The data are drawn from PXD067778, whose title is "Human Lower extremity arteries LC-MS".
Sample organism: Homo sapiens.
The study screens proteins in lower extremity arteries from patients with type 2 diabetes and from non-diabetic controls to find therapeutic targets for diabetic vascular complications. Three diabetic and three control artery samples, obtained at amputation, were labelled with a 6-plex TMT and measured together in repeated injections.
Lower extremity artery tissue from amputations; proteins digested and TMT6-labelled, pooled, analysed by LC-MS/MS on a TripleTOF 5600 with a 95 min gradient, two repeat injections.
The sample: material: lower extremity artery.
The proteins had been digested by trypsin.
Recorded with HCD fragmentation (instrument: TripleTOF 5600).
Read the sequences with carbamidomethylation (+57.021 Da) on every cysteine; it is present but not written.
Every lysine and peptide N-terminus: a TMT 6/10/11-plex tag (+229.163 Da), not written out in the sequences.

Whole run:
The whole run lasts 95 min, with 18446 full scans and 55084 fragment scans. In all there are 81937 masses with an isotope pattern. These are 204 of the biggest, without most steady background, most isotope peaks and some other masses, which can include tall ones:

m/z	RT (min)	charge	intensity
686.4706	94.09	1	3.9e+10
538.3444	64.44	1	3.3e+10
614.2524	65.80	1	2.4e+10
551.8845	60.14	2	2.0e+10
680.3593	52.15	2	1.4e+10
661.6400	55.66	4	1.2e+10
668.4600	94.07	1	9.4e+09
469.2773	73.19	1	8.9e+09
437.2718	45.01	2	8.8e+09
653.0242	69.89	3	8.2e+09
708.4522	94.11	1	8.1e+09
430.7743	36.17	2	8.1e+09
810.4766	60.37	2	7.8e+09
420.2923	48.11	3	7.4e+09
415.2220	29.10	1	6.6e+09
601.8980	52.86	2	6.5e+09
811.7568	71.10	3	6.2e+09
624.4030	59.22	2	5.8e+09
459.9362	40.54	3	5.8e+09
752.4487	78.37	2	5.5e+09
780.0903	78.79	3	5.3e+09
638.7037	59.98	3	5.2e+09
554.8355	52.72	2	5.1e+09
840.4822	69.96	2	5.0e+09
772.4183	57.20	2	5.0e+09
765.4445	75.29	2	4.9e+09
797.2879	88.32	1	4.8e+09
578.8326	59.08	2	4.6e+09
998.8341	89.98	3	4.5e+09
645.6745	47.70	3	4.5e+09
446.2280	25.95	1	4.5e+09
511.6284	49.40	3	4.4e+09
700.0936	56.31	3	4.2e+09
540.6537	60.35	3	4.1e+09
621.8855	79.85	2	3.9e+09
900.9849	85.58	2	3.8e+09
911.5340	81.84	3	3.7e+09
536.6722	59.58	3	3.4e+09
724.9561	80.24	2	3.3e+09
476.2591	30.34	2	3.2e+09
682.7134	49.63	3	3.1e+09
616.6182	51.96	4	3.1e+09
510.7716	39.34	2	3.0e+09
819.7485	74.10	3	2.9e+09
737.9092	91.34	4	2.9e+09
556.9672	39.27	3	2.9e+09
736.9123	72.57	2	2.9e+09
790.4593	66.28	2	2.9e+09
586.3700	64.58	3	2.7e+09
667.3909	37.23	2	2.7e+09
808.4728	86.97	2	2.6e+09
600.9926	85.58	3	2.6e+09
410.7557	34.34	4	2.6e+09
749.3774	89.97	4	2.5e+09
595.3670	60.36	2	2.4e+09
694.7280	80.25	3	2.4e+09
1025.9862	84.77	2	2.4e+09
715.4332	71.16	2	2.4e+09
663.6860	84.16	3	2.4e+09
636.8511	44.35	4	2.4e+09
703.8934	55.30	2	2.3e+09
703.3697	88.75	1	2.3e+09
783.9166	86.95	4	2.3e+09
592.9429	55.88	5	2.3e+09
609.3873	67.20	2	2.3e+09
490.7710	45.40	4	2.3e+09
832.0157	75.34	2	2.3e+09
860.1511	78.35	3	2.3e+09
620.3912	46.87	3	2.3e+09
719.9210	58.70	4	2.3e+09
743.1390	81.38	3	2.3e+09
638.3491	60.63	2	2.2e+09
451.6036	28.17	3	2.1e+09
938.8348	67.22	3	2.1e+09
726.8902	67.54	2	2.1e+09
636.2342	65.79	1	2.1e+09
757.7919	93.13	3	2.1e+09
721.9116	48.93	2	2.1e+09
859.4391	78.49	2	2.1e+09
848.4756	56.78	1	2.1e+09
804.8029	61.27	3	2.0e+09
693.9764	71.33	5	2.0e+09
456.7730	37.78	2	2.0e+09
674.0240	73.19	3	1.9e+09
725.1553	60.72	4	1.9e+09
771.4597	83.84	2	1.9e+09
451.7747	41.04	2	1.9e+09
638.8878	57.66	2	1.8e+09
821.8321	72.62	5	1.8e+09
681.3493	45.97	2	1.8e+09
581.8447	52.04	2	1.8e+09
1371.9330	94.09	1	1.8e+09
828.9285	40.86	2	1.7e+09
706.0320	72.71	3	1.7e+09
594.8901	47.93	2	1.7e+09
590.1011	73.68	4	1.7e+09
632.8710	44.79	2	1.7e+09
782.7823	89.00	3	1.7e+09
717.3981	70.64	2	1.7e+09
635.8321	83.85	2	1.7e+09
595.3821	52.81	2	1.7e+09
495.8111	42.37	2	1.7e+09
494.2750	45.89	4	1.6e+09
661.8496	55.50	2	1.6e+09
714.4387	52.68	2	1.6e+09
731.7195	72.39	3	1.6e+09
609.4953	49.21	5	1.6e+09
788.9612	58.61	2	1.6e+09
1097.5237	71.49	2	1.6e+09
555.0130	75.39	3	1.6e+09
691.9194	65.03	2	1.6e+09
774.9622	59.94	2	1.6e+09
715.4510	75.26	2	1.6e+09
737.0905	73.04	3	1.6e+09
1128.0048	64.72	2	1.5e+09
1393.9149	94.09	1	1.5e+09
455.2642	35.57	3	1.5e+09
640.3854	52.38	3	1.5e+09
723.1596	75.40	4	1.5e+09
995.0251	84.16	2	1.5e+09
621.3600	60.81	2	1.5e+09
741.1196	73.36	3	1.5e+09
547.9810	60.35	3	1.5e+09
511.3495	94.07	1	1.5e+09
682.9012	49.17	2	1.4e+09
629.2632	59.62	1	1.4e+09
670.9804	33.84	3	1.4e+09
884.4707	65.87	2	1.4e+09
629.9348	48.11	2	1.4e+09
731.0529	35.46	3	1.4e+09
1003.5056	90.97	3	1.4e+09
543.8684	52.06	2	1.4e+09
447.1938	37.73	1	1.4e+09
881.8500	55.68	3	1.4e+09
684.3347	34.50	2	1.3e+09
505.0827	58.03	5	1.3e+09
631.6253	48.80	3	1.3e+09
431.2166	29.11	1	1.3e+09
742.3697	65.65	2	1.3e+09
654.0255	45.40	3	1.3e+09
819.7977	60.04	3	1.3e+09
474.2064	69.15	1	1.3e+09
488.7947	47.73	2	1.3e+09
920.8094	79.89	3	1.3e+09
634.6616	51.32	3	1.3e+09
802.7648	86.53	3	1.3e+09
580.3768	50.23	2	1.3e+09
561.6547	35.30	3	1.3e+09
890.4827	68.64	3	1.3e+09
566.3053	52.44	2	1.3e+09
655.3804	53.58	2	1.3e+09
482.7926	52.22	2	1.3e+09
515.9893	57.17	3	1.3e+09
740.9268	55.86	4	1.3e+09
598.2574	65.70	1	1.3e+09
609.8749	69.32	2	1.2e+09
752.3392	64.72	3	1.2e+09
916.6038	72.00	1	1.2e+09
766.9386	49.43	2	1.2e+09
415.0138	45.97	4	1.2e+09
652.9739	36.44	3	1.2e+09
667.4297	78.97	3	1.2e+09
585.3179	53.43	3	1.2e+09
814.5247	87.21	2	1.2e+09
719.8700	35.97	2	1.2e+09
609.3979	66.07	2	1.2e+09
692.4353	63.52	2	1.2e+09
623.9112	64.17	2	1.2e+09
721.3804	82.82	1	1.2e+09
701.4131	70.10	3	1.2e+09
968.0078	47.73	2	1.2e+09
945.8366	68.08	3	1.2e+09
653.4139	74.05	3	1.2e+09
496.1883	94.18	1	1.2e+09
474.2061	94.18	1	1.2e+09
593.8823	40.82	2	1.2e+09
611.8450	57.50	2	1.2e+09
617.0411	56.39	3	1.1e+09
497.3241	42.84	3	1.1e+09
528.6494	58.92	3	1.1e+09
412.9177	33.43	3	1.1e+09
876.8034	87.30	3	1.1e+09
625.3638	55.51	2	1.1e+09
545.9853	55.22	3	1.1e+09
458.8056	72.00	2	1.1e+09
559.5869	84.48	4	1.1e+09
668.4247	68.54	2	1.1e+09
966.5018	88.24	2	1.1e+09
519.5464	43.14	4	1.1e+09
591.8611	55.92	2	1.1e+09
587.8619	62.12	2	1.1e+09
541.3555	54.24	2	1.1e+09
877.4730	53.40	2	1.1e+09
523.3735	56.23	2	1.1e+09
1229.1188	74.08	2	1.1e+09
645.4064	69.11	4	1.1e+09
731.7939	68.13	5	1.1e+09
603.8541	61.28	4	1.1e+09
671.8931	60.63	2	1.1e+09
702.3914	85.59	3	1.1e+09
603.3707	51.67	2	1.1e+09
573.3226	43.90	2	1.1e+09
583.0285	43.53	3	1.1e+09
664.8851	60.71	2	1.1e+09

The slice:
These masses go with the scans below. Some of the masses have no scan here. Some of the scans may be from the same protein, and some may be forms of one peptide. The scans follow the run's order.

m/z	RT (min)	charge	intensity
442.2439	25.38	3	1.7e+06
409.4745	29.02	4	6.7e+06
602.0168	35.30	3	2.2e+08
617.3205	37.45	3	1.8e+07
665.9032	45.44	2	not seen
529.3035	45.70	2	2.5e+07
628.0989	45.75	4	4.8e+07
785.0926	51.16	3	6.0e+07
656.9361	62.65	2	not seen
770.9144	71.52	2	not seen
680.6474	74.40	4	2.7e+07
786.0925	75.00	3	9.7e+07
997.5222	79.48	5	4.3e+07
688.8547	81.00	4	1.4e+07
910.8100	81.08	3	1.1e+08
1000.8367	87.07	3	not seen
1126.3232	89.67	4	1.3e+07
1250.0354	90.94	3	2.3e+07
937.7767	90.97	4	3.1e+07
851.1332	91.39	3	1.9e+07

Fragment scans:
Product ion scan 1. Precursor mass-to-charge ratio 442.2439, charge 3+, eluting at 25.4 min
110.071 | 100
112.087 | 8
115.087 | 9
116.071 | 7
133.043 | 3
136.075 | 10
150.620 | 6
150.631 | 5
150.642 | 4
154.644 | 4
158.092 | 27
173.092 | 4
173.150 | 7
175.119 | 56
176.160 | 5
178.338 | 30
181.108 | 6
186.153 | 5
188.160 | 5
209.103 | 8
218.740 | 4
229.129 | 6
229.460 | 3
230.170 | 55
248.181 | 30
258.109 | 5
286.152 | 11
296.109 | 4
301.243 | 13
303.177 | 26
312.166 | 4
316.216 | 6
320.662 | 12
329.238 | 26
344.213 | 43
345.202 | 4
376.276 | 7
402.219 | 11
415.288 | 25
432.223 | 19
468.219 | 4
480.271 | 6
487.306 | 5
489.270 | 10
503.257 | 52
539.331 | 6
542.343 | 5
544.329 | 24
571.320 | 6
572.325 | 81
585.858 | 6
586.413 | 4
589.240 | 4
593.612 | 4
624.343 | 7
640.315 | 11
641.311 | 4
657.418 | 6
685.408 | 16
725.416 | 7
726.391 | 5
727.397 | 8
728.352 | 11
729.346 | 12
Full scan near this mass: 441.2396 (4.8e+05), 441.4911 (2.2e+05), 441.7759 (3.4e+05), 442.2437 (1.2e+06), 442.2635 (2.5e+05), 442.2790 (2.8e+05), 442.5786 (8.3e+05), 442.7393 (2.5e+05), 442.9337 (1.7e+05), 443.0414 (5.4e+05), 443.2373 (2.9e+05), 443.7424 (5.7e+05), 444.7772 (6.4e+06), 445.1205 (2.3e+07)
What each peak is: 110.071 [immonium H], 112.087 [immonium R-NH3], 158.092 [y1-NH3], 175.119 [y1], 181.108 [int. HA-CO], 209.103 [int. HA], 229.129 [y2-NH3], 230.170 [tag ion], 258.109 [int. AEG], 286.152 [y3-NH3], 303.177 [y3], 316.216 [a1], 320.662 [y6 2+], 344.213 [b1], 415.288 [a2], 432.223 [y4], 503.257 [y5], 544.329 [a3], 572.325 [b3], 640.315 [y6], 657.418 [a4], 685.408 [b4]
Best candidate: NVEIHAEGAR - 0.99

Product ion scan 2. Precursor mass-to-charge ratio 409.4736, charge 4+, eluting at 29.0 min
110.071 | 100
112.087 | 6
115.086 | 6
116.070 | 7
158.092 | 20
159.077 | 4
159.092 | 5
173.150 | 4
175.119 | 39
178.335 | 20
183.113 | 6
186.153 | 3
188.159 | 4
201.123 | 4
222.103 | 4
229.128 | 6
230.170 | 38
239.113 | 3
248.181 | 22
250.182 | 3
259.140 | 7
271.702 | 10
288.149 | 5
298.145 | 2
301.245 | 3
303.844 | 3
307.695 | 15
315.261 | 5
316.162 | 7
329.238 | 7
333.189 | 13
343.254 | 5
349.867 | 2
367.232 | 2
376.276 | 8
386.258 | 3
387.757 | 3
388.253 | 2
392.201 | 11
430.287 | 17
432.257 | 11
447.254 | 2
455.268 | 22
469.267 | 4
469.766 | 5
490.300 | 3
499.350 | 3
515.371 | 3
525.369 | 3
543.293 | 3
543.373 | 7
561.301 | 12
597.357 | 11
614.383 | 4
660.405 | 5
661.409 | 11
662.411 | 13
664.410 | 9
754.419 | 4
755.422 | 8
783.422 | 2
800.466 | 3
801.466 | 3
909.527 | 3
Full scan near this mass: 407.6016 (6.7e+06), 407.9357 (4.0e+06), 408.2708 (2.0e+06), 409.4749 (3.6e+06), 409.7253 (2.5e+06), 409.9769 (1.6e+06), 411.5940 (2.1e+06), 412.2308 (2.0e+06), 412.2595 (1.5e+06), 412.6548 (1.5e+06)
What each peak is: 110.071 [immonium H], 112.087 [immonium R-NH3], 158.092 [y1-NH3], 159.077 [int. SA], 159.092 [immonium W], 175.119 [y1], 229.128 [y2-NH3], 230.170 [tag ion], 250.182 [b2 2+], 307.695 [b3 2+], 315.261 [a1], 316.162 [y3-NH3], 333.189 [y3], 343.254 [b1], 432.257 [y4], 469.267 [b5 2+], 543.293 [y5-H2O], 561.301 [y5], 597.357 [b3-NH3], 614.383 [b3], 800.466 [b4], 801.466 [b4 iso1]
Best candidate: LRDWHHEVSAR - 0.99

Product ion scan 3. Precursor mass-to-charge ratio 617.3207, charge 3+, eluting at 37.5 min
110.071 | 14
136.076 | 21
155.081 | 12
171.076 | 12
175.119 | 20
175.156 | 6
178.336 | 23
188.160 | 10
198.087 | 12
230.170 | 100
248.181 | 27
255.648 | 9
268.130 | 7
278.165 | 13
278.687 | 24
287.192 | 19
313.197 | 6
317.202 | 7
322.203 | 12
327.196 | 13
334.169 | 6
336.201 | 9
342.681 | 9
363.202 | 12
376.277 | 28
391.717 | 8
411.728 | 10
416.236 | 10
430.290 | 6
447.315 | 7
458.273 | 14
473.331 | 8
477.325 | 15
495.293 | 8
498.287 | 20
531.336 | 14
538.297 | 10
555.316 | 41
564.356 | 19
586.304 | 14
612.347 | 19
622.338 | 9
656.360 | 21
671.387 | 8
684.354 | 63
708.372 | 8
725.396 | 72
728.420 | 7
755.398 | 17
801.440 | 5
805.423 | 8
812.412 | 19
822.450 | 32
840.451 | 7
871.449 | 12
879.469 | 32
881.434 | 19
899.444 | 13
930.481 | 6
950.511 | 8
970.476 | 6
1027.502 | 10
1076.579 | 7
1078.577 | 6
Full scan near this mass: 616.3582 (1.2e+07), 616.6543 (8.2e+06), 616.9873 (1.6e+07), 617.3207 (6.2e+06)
What each peak is: nothing assigned
Best candidate: unidentified

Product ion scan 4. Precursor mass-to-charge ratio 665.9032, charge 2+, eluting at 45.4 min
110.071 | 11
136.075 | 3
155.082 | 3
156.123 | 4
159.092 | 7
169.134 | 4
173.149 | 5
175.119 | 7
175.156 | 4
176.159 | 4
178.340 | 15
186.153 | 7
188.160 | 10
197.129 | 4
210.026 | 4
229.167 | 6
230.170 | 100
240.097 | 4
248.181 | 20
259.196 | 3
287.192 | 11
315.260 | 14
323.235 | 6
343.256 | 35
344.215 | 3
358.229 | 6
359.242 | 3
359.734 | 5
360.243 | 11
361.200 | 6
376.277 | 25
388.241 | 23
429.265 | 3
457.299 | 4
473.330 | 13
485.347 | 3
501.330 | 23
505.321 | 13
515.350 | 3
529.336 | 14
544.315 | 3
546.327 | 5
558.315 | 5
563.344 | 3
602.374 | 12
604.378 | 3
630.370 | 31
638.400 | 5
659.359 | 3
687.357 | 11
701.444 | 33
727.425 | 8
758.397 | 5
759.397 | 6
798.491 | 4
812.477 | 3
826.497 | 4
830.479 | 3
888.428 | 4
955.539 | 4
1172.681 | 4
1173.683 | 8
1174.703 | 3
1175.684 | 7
What each peak is: 230.170 [tag ion], 259.196 [a1], 287.192 [b1], 360.243 [a2], 376.277 [y1], 388.241 [b2], 473.330 [a3], 501.330 [b3], 505.321 [y2], 602.374 [a4], 604.378 [y3], 630.370 [b4], 701.444 [y4], 727.425 [b5], 812.477 [y5-H2O], 826.497 [b6], 830.479 [y5], 955.539 [b7]
Best candidate: GTLEPVEK - 0.99

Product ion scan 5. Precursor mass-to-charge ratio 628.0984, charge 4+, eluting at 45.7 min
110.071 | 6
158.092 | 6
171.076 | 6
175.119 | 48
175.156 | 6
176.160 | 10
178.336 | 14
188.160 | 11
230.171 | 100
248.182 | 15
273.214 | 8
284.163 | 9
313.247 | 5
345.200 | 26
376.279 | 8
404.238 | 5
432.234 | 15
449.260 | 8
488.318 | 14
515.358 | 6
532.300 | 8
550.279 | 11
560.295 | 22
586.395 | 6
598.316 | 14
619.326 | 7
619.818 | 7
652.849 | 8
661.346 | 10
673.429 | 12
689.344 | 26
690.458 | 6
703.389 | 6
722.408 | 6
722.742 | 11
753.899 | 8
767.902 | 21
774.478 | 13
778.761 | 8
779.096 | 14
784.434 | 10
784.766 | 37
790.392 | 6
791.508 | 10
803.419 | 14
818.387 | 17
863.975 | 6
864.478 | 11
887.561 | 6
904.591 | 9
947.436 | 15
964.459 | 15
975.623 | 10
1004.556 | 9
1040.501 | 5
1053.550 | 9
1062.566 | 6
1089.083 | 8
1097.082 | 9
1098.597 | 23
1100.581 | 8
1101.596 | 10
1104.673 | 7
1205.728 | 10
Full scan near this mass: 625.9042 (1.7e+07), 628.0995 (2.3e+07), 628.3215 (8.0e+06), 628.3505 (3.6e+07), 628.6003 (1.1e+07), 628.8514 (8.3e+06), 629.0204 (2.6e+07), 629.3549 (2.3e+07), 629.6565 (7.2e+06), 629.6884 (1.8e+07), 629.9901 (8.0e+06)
What each peak is: 158.092 [y1-NH3], 175.119 [y1], 230.171 [tag ion], 345.200 [b1], 404.238 [a2], 432.234 [b2], 488.318 [y7 2+], 515.358 [y2-NH3], 532.300 [a3], 560.295 [b3], 586.395 [y3-NH3], 652.849 [b7 2+], 661.346 [a4], 673.429 [y4-NH3], 689.344 [b4], 690.458 [y4], 722.408 [y15 3+], 722.742 [y15 3+ iso1], 767.902 [b9 2+], 774.478 [y5-NH3], 779.096 [b15 3+], 790.392 [a5], 791.508 [y5], 803.419 [b10 2+], 818.387 [b5], 887.561 [y6-NH3], 904.591 [y6], 947.436 [b6], 975.623 [y7], 1104.673 [y8], 1205.728 [y9]
Best candidate: DSQEEEKTEALTSAKR - 0.99

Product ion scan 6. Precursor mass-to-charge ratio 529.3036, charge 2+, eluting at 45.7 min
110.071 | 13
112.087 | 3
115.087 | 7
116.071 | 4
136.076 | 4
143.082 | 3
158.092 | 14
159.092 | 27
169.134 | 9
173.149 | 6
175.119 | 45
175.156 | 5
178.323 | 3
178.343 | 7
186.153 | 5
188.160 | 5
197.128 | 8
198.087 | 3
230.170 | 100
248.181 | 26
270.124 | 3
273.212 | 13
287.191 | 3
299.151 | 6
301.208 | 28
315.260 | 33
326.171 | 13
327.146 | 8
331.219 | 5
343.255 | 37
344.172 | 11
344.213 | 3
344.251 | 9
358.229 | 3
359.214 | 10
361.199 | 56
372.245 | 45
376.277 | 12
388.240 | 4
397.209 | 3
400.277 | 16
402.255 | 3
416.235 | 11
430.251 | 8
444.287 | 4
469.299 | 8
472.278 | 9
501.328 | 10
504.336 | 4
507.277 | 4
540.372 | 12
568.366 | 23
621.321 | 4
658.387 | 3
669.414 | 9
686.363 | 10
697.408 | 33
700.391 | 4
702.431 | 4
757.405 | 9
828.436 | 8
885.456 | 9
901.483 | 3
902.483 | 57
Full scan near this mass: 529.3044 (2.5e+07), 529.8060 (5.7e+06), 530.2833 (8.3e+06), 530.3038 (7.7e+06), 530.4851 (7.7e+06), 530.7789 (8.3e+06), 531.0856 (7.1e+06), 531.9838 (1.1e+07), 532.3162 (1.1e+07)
What each peak is: 112.087 [immonium R-NH3], 158.092 [y1-NH3], 159.092 [immonium W], 175.119 [y1], 230.170 [tag ion], 273.212 [a1], 301.208 [b1], 326.171 [int. PVE], 344.172 [y2-NH3], 344.251 [a2], 361.199 [y2], 372.245 [b2], 397.209 [int. APVE], 469.299 [b3], 540.372 [a4], 568.366 [b4], 669.414 [a5], 686.363 [y5], 697.408 [b5], 757.405 [y6]
Best candidate: AAPVEWR - 0.99

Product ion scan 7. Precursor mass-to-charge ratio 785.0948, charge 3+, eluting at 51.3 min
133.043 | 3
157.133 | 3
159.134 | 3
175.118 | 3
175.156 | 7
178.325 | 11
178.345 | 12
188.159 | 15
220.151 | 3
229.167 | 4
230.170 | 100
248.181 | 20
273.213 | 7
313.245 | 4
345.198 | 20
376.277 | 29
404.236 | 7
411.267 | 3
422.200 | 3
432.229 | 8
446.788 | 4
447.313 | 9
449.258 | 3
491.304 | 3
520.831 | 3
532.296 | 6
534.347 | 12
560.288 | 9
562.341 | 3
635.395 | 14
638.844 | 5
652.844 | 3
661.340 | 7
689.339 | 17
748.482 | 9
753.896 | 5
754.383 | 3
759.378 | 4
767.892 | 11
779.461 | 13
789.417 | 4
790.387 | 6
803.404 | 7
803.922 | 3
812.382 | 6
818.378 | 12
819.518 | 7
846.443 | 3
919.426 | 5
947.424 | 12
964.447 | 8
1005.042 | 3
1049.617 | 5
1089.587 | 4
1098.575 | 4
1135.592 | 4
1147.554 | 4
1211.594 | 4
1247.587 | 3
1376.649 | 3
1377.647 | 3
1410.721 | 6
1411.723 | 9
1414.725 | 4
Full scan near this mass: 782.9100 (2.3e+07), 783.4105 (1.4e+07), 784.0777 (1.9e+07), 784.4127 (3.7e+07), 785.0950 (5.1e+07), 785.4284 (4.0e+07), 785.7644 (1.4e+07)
Relative to scan 5, this peptide measures about 156.10 Da lighter. The peaks in common include that scan's b2, b3, b4, b5, b6, b7 2+, b9 2+ and b10 2+. Moved by the same mass: that scan's y4 to 534.347 (y3 here), y5 to 635.395 (y4 here), y6 to 748.482 (y5 here), y7 to 819.518 (y6 here), y9 to 1049.617 (y8 here).
What each peak is: 230.170 [tag ion], 345.198 [b1], 376.277 [y1], 404.236 [a2], 432.229 [b2], 447.313 [y2], 532.296 [a3], 534.347 [y3], 560.288 [b3], 635.395 [y4], 652.844 [b7 2+], 661.340 [a4], 689.339 [b4], 748.482 [y5], 759.378 [b9-NH3 2+], 767.892 [b9 2+], 790.387 [a5], 803.404 [b10 2+], 818.378 [b5], 819.518 [y6], 919.426 [a6], 947.424 [b6], 1005.042 [y14 2+], 1049.617 [y8]
Best candidate: DSQEEEKTEALTSAK - 0.99

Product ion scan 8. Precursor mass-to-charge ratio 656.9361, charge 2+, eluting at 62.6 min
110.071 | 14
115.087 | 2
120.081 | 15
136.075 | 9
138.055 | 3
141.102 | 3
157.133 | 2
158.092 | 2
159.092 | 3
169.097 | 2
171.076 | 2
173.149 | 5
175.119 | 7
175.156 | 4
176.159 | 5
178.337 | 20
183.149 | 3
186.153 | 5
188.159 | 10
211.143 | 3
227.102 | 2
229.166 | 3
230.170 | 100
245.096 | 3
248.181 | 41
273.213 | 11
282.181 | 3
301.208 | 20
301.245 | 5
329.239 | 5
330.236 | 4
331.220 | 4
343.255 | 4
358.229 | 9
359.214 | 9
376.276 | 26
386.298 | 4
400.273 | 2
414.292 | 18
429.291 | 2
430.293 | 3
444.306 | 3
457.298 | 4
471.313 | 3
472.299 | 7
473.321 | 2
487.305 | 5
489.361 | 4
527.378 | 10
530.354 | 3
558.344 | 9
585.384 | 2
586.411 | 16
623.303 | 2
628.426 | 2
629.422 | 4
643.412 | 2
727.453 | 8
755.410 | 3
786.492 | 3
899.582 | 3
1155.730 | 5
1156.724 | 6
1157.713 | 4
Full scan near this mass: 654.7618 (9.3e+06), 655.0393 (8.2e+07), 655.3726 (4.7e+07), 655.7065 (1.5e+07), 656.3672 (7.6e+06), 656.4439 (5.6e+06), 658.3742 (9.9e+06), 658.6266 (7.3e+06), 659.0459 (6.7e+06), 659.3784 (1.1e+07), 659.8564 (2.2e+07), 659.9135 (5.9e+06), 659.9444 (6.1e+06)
What each peak is: 230.170 [tag ion], 273.213 [a1], 282.181 [int. APL], 301.208 [b1], 376.276 [y1], 386.298 [a2], 414.292 [b2], 489.361 [y2], 527.378 [b3], 586.411 [y3], 727.453 [b5], 786.492 [y5], 899.582 [y6]
Best candidate: ALLEAPLK - 0.99

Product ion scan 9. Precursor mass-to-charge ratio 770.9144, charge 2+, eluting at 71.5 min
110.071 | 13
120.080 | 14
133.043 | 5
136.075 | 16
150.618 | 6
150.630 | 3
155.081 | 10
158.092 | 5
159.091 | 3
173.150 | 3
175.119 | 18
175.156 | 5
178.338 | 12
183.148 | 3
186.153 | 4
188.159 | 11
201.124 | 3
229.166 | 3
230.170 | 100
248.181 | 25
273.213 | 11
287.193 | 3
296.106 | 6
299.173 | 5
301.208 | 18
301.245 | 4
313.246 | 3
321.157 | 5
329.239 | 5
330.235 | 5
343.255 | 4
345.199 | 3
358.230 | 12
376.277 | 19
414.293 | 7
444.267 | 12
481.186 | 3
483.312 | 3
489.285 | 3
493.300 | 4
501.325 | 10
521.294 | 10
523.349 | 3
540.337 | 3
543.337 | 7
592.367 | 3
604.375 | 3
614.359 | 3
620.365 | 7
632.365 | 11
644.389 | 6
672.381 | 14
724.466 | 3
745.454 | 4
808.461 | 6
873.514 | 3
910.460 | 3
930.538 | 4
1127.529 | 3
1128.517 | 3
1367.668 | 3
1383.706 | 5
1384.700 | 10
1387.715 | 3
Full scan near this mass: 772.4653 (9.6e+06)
What each peak is: 133.043 [immonium C(cam)], 136.075 [immonium Y], 158.092 [y1-NH3], 175.119 [y1], 230.170 [tag ion], 273.213 [a1], 299.173 [int. LQG], 301.208 [b1], 321.157 [y2-NH3], 414.293 [b2], 481.186 [y3-NH3], 483.312 [b3-H2O], 501.325 [b3], 604.375 [a4], 614.359 [b4-H2O], 632.365 [b4], 745.454 [b5], 873.514 [b6], 930.538 [b7], 1127.529 [y9]
Best candidate: AISMLQGLCYR - 0.99

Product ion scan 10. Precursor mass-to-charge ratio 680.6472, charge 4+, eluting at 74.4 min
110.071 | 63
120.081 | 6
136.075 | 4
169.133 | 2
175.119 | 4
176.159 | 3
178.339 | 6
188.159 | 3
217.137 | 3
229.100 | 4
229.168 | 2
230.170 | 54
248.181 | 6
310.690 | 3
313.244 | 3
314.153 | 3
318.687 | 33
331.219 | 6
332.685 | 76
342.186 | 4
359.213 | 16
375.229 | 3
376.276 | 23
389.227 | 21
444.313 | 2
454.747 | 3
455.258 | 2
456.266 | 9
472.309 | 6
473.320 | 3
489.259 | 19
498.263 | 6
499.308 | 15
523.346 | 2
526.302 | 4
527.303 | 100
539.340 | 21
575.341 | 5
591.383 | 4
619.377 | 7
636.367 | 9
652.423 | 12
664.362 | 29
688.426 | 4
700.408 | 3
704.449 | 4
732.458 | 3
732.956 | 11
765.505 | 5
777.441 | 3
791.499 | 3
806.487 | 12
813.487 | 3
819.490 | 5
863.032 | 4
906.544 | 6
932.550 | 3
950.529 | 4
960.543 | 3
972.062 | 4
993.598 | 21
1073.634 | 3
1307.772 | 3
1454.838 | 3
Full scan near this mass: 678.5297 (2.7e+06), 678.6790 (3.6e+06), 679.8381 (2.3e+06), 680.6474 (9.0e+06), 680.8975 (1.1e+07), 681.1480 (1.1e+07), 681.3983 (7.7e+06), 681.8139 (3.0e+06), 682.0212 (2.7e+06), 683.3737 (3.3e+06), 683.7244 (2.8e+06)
What each peak is: 110.071 [immonium H], 120.081 [immonium F], 136.075 [immonium Y], 229.100 [int. PM], 230.170 [tag ion], 331.219 [a1], 332.685 [b4 2+], 342.186 [int. PMI], 359.213 [b1], 376.276 [y1], 389.227 [b5 2+], 454.747 [b6 2+], 456.266 [b2], 472.309 [int. GGK], 489.259 [b7-H2O 2+], 498.263 [b7 2+], 499.308 [a3], 527.303 [b3], 539.340 [y2], 619.377 [int. FGGK], 636.367 [a4], 652.423 [y3], 664.362 [b4], 704.449 [y8 2+], 732.956 [y9 2+], 765.505 [y4], 777.441 [b5], 806.487 [y10 2+], 863.032 [y11 2+], 906.544 [y12 2+], 972.062 [y13 2+], 993.598 [y6]
Best candidate: EPAHLMSLFGGKPMIIYK - 0.99

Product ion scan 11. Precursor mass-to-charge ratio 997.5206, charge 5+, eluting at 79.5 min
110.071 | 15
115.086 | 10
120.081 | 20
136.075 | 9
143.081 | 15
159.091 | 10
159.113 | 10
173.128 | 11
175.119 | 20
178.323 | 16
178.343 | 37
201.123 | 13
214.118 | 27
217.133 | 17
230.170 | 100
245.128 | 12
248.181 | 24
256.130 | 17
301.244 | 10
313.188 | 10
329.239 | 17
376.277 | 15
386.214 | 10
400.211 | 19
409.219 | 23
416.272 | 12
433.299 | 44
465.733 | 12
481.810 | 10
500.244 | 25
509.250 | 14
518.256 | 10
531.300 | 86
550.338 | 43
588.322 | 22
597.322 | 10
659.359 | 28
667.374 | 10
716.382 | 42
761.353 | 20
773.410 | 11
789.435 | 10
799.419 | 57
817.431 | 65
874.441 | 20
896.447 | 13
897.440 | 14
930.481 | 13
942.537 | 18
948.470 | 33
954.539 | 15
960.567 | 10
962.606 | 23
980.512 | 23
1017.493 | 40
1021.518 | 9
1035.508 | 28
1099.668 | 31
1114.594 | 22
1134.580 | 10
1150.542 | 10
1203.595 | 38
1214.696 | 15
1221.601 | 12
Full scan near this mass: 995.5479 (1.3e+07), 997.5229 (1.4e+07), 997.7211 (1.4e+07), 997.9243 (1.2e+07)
What each peak is: 110.071 [immonium H], 120.081 [immonium F], 173.128 [int. SL-CO], 201.123 [int. SL], 217.133 [int. PF-CO], 230.170 [tag ion], 245.128 [int. PF], 301.244 [a1], 329.239 [b1], 376.277 [y1], 416.272 [b2], 433.299 [y2], 481.810 [y5 2+], 531.300 [b3], 550.338 [y6 2+], 588.322 [b4], 659.359 [b5], 667.374 [int. DHGK], 716.382 [b6], 789.435 [a7], 799.419 [b7-H2O], 817.431 [b7], 948.470 [b8], 962.606 [y5], 1017.493 [b9-H2O], 1035.508 [b9], 1099.668 [y6], 1134.580 [b10], 1203.595 [b11-H2O], 1214.696 [y7], 1221.601 [b11]
Best candidate: VSN[Deamidated]GAGTMSVSLVADENPFAQGALKSEDCFILDHGKDGK via the M+1 peak - 0.90

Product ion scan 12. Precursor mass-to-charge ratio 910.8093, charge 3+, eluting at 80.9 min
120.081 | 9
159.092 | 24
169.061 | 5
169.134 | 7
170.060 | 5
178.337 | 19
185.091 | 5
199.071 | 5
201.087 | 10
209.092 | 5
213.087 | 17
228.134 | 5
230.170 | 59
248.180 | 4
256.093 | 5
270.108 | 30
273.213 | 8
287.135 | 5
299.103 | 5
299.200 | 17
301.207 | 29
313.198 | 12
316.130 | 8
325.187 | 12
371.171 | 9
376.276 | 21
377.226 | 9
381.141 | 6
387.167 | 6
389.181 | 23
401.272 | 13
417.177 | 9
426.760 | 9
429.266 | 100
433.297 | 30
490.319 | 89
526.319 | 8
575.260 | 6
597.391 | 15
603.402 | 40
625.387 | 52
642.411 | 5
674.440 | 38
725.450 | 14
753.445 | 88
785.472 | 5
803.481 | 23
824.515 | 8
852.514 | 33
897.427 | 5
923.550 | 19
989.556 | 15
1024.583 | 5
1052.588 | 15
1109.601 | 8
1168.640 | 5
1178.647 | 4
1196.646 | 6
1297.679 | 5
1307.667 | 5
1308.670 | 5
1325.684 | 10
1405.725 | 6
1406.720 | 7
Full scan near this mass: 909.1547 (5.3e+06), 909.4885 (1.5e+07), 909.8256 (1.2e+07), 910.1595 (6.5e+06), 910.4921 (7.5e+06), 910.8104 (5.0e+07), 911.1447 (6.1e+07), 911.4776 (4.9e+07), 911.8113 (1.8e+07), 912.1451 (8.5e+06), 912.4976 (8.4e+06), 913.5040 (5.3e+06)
What each peak is: 120.081 [immonium F], 159.092 [immonium W], 185.091 [int. PD-CO], 201.087 [int. AE], 213.087 [int. PD], 228.134 [int. VQ], 230.170 [tag ion], 270.108 [int. PDG], 273.213 [a1], 301.207 [b1], 316.130 [int. WE], 325.187 [int. QPV], 376.276 [y1], 387.167 [int. WEA], 401.272 [a2], 417.177 [int. PDGF], 429.266 [b2], 433.297 [y2], 490.319 [y3], 526.319 [b3], 597.391 [a4], 603.402 [y4], 625.387 [b4], 674.440 [y5], 725.450 [a5], 753.445 [b5], 785.472 [y6-H2O], 803.481 [y6], 824.515 [a6], 852.514 [b6], 923.550 [b7], 989.556 [y7], 1052.588 [b8], 1196.646 [b10], 1307.667 [b11-H2O], 1308.670 [y10], 1325.684 [b11], 1405.725 [y11], 1406.720 [y11 iso1]
Best candidate: AQPVQVAEGSEPDGFWEALGGK - 0.99

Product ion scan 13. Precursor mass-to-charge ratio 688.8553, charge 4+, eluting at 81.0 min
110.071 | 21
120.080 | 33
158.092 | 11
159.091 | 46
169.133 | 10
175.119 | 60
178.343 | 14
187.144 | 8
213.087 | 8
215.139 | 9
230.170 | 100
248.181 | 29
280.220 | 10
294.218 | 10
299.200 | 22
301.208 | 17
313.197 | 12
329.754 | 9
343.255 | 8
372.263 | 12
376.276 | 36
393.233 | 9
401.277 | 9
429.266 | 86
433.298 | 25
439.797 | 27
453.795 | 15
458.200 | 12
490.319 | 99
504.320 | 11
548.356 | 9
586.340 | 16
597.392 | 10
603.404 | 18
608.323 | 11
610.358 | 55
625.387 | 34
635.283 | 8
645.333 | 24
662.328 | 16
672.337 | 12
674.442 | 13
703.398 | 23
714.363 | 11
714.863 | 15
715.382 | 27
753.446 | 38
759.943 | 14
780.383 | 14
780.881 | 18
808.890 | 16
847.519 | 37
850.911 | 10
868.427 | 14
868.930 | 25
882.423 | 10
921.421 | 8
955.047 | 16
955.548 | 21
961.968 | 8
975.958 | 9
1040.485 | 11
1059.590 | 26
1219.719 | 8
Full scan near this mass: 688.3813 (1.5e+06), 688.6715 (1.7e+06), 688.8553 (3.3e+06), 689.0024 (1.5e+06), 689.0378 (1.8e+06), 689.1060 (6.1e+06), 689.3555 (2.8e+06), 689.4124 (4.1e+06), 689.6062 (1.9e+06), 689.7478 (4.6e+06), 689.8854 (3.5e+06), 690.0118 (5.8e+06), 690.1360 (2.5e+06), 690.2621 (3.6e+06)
Compared with scan 12, the neutral mass is about 21.99 Da heavier. The peaks in common include that scan's b2, b4, b5, y1, y2, y3, y4 and y5.
What each peak is: 120.080 [immonium F], 159.091 [immonium W], 230.170 [tag ion], 301.208 [b1], 376.276 [y1], 429.266 [b2], 433.298 [y2], 490.319 [y3], 597.392 [a4], 603.404 [y4], 625.387 [b4], 674.442 [y5], 714.363 [y11 2+], 714.863 [y11 2+ iso1], 753.446 [b5], 850.911 [y14 2+]
Best candidate: AQPVQVAEGSEPDGFWEALGGK and a sodium ion in place of a proton (+21.982 Da), position not fixed by the fragments - 0.90

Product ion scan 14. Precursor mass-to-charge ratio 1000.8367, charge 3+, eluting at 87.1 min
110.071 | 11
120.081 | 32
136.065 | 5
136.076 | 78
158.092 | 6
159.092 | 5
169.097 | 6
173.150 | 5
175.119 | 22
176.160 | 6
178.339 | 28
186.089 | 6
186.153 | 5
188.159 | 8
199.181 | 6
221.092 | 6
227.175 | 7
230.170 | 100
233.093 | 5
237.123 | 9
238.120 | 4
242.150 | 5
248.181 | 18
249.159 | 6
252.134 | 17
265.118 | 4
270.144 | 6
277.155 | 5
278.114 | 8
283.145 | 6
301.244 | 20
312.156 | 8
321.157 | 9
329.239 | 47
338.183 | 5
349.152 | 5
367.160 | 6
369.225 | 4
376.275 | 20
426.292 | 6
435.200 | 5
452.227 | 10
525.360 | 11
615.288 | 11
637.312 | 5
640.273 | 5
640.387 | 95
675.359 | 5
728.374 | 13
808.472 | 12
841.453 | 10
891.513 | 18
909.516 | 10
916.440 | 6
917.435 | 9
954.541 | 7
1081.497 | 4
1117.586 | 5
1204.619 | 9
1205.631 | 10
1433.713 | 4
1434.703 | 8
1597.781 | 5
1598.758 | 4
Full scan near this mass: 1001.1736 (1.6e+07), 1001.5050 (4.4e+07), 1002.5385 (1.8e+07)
What each peak is: 120.081 [immonium F], 136.076 [immonium Y], 158.092 [y1-NH3], 169.097 [int. PA], 175.119 [y1], 186.089 [int. GQ], 199.181 [int. II-CO], 221.092 [int. YG], 227.175 [int. II], 230.170 [tag ion], 237.123 [int. TY-CO], 249.159 [int. YI-CO], 252.134 [int. PAT-H2O], 265.118 [int. TY], 270.144 [int. PAT], 277.155 [int. YI], 278.114 [int. YN], 301.244 [a1], 312.156 [int. PVD], 321.157 [y2-NH3], 329.239 [b1], 338.183 [y2], 349.152 [int. YGQ], 426.292 [b2], 435.200 [y3-NH3], 452.227 [y3], 525.360 [b3], 615.288 [y4], 640.387 [b4], 728.374 [y5], 808.472 [b6], 841.453 [y6], 891.513 [b7-H2O], 909.516 [b7], 954.541 [y7], 1117.586 [y8], 1204.619 [y9], 1205.631 [y9 iso1], 1433.713 [y12]
Best candidate: VPVDPATYGQFYGGDSYIILYNYR - 0.99

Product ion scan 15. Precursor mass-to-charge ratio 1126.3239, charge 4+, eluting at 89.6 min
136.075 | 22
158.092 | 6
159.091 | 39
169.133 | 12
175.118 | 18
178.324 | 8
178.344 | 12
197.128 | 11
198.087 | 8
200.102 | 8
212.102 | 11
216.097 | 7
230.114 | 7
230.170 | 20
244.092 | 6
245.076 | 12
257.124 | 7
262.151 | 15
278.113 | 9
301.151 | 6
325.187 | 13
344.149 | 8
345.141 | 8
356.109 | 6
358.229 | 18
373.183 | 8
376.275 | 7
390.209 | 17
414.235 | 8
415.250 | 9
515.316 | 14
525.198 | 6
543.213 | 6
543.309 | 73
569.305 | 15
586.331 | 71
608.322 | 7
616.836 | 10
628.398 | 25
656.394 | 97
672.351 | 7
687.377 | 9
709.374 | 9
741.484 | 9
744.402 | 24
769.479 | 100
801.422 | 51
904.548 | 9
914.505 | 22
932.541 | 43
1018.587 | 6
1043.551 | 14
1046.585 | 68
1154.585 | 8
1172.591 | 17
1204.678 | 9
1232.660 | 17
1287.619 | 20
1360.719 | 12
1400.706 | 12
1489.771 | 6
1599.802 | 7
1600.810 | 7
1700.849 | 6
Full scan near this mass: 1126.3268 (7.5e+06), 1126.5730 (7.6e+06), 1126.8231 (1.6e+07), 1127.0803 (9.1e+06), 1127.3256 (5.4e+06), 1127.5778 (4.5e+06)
What each peak is: 136.075 [immonium Y], 158.092 [y1-NH3], 159.091 [immonium W], 169.133 [int. PV-CO], 175.118 [y1], 197.128 [int. PV], 198.087 [int. QS-H2O], 200.102 [int. AQ], 212.102 [int. TQ-H2O], 216.097 [int. QS], 230.114 [int. TQ], 230.170 [tag ion], 244.092 [int. QD], 245.076 [int. DE], 257.124 [int. QGA], 262.151 [y2], 278.113 [int. YN], 301.151 [int. TAQ], 325.187 [int. PVQ], 345.141 [int. TQD], 358.229 [b1], 373.183 [y3-NH3], 390.209 [y3], 414.235 [int. LTAQ], 415.250 [b2], 515.316 [a3], 543.309 [b3], 569.305 [y5-NH3], 586.331 [y5], 628.398 [a4], 656.394 [b4], 687.377 [y6], 741.484 [a5], 744.402 [y7], 769.479 [b5], 801.422 [y8], 904.548 [a6], 914.505 [y9], 932.541 [b6], 1018.587 [a7], 1043.551 [y10], 1046.585 [b7], 1154.585 [y11-H2O], 1172.591 [y11], 1232.660 [b8], 1287.619 [y12], 1360.719 [b9], 1400.706 [y13], 1599.802 [y15], 1600.810 [y15 iso1], 1700.849 [y16]
Best candidate: QGQIIYNWQGAQSTQDEVAASAILTAQLDEELGGTPVQSR - 0.99

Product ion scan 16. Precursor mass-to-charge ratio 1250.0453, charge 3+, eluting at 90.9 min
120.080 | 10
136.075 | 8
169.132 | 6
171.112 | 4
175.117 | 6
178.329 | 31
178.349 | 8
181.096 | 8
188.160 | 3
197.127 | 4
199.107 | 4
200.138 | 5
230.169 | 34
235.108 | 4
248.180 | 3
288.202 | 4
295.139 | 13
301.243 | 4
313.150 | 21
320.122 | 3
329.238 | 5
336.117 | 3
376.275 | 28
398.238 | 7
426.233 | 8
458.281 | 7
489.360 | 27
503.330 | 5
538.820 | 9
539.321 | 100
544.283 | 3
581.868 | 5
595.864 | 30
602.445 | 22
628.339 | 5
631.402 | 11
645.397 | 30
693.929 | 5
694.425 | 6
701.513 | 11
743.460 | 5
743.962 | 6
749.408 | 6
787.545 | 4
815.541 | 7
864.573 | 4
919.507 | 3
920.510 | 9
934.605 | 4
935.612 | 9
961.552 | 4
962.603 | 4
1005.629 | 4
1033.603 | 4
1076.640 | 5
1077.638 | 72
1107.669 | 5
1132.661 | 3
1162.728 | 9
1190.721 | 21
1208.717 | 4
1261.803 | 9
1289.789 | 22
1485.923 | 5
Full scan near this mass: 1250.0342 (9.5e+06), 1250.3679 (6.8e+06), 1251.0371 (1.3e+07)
What each peak is: 120.080 [immonium F], 136.075 [immonium Y], 169.132 [int. VP-CO], 171.112 [int. PT-CO], 181.096 [int. PT-H2O], 197.127 [int. VP], 199.107 [int. PT], 230.169 [tag ion], 235.108 [int. AY], 295.139 [int. PTN-H2O], 301.243 [a1], 313.150 [int. PTN], 320.122 [int. GDF], 329.238 [b1], 336.117 [int. YGD], 376.275 [y1], 426.233 [int. PTNL], 458.281 [b2], 489.360 [y2], 539.321 [b5 2+], 595.864 [b6 2+], 602.445 [y3], 645.397 [b7 2+], 693.929 [b8 2+], 694.425 [b8 2+ iso1], 701.513 [y4], 743.460 [b9 2+], 743.962 [b9 2+ iso1], 749.408 [int. EKFD], 787.545 [a3], 815.541 [b3], 864.573 [y5], 935.612 [y6], 962.603 [b4], 1033.603 [y7-NH3], 1077.638 [b5], 1107.669 [y8], 1162.728 [a6], 1190.721 [b6], 1208.717 [y9], 1289.789 [b7], 1485.923 [b9]
Best candidate: VEKFDLVPVPTNLYGDFFTGDAYVILK - 0.90

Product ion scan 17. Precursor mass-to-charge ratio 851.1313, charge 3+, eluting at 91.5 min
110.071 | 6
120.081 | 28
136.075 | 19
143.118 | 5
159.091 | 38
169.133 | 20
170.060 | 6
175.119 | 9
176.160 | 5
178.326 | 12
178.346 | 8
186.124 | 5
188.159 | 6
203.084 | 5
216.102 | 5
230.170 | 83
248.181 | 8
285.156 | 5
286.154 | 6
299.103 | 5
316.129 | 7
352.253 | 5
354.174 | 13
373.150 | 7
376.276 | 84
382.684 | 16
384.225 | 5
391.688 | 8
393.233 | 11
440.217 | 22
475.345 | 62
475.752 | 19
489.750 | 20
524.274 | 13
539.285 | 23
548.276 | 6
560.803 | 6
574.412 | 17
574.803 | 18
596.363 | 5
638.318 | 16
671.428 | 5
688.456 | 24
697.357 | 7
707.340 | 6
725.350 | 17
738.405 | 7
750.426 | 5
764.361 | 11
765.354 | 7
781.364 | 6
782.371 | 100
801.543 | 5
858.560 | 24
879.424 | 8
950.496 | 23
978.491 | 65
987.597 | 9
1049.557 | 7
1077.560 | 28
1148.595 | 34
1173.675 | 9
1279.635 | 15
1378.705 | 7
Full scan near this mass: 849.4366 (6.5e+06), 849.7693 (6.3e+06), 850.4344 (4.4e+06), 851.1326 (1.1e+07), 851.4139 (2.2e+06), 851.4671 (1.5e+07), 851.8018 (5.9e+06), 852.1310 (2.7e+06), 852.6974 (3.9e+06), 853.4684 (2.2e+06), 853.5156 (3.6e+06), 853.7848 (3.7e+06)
What each peak is: 136.075 [immonium Y], 159.091 [immonium W], 203.084 [int. AM], 230.170 [tag ion], 285.156 [int. GLN], 286.154 [int. VW], 316.129 [int. WE], 373.150 [int. WEG], 376.276 [y1], 384.225 [int. GLNV], 393.233 [b1], 475.345 [y2], 524.274 [b2], 574.412 [y3], 638.318 [b3], 671.428 [y4-NH3], 688.456 [y4], 697.357 [a4], 707.340 [b4-H2O], 725.350 [b4], 764.361 [b5-H2O], 782.371 [b5], 801.543 [y5], 858.560 [y6], 879.424 [b6], 950.496 [a7], 978.491 [b7], 987.597 [y7], 1077.560 [b8], 1148.595 [b9], 1173.675 [y8], 1279.635 [b10], 1378.705 [b11]
Best candidate: YMNSGPVVAMVWEGLNVVK - 0.99

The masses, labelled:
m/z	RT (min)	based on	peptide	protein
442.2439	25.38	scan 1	NVEIHAEGAR	OBSCN
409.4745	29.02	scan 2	LRDWHHEVSAR	PDLIM5 (or a close relative)
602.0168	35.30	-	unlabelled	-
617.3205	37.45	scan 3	unlabelled	-
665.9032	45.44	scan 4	GTLEPVEK	HSPA2 (or a close relative)
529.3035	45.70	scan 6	AAPVEWR	OBSCN
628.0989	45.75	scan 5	DSQEEEKTEALTSAKR	GSN
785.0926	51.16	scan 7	DSQEEEKTEALTSAK	GSN
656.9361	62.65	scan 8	ALLEAPLK	LTBP2
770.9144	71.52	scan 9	AISMLQGLCYR	LTBP2
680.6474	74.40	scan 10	EPAHLMSLFGGKPMIIYK	GSN
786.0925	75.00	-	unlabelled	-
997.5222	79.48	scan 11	VSN[Deamidated]GAGTMSVSLVADENPFAQGALKSEDCFILDHGKDGK via the M+1 peak	GSN
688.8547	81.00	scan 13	AQPVQVAEGSEPDGFWEALGGK plus a sodium ion in place of a proton (+21.982 Da), site not determined	GSN
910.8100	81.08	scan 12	AQPVQVAEGSEPDGFWEALGGK	GSN
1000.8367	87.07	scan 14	VPVDPATYGQFYGGDSYIILYNYR	GSN
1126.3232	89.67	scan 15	QGQIIYNWQGAQSTQDEVAASAILTAQLDEELGGTPVQSR	GSN
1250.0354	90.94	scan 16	VEKFDLVPVPTNLYGDFFTGDAYVILK	GSN
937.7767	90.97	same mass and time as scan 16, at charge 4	VEKFDLVPVPTNLYGDFFTGDAYVILK	GSN
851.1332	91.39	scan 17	YMNSGPVVAMVWEGLNVVK	NME2 (or a close relative)

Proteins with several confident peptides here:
- Scans 1 and 6: 2 peptides of Obscurin (OBSCN, Q5VST9). These scans cover residues 2032-2041 and 3300-3306 of its 7968 residues.
- Scans 5, 7, 10, 11, 12, 13, 14, 15 and 16: 8 peptides of Gelsolin (GSN, P06396). These scans cover residues 73-99, 303-341, 458-481, 486-525, 531-548, 627-648 and 714-729 of its 782 residues.
- Scans 8 and 9: 2 peptides of Latent-transforming growth factor beta-binding protein 2 (LTBP2, Q14767). These scans cover residues 447-454 and 666-676 of its 1821 residues.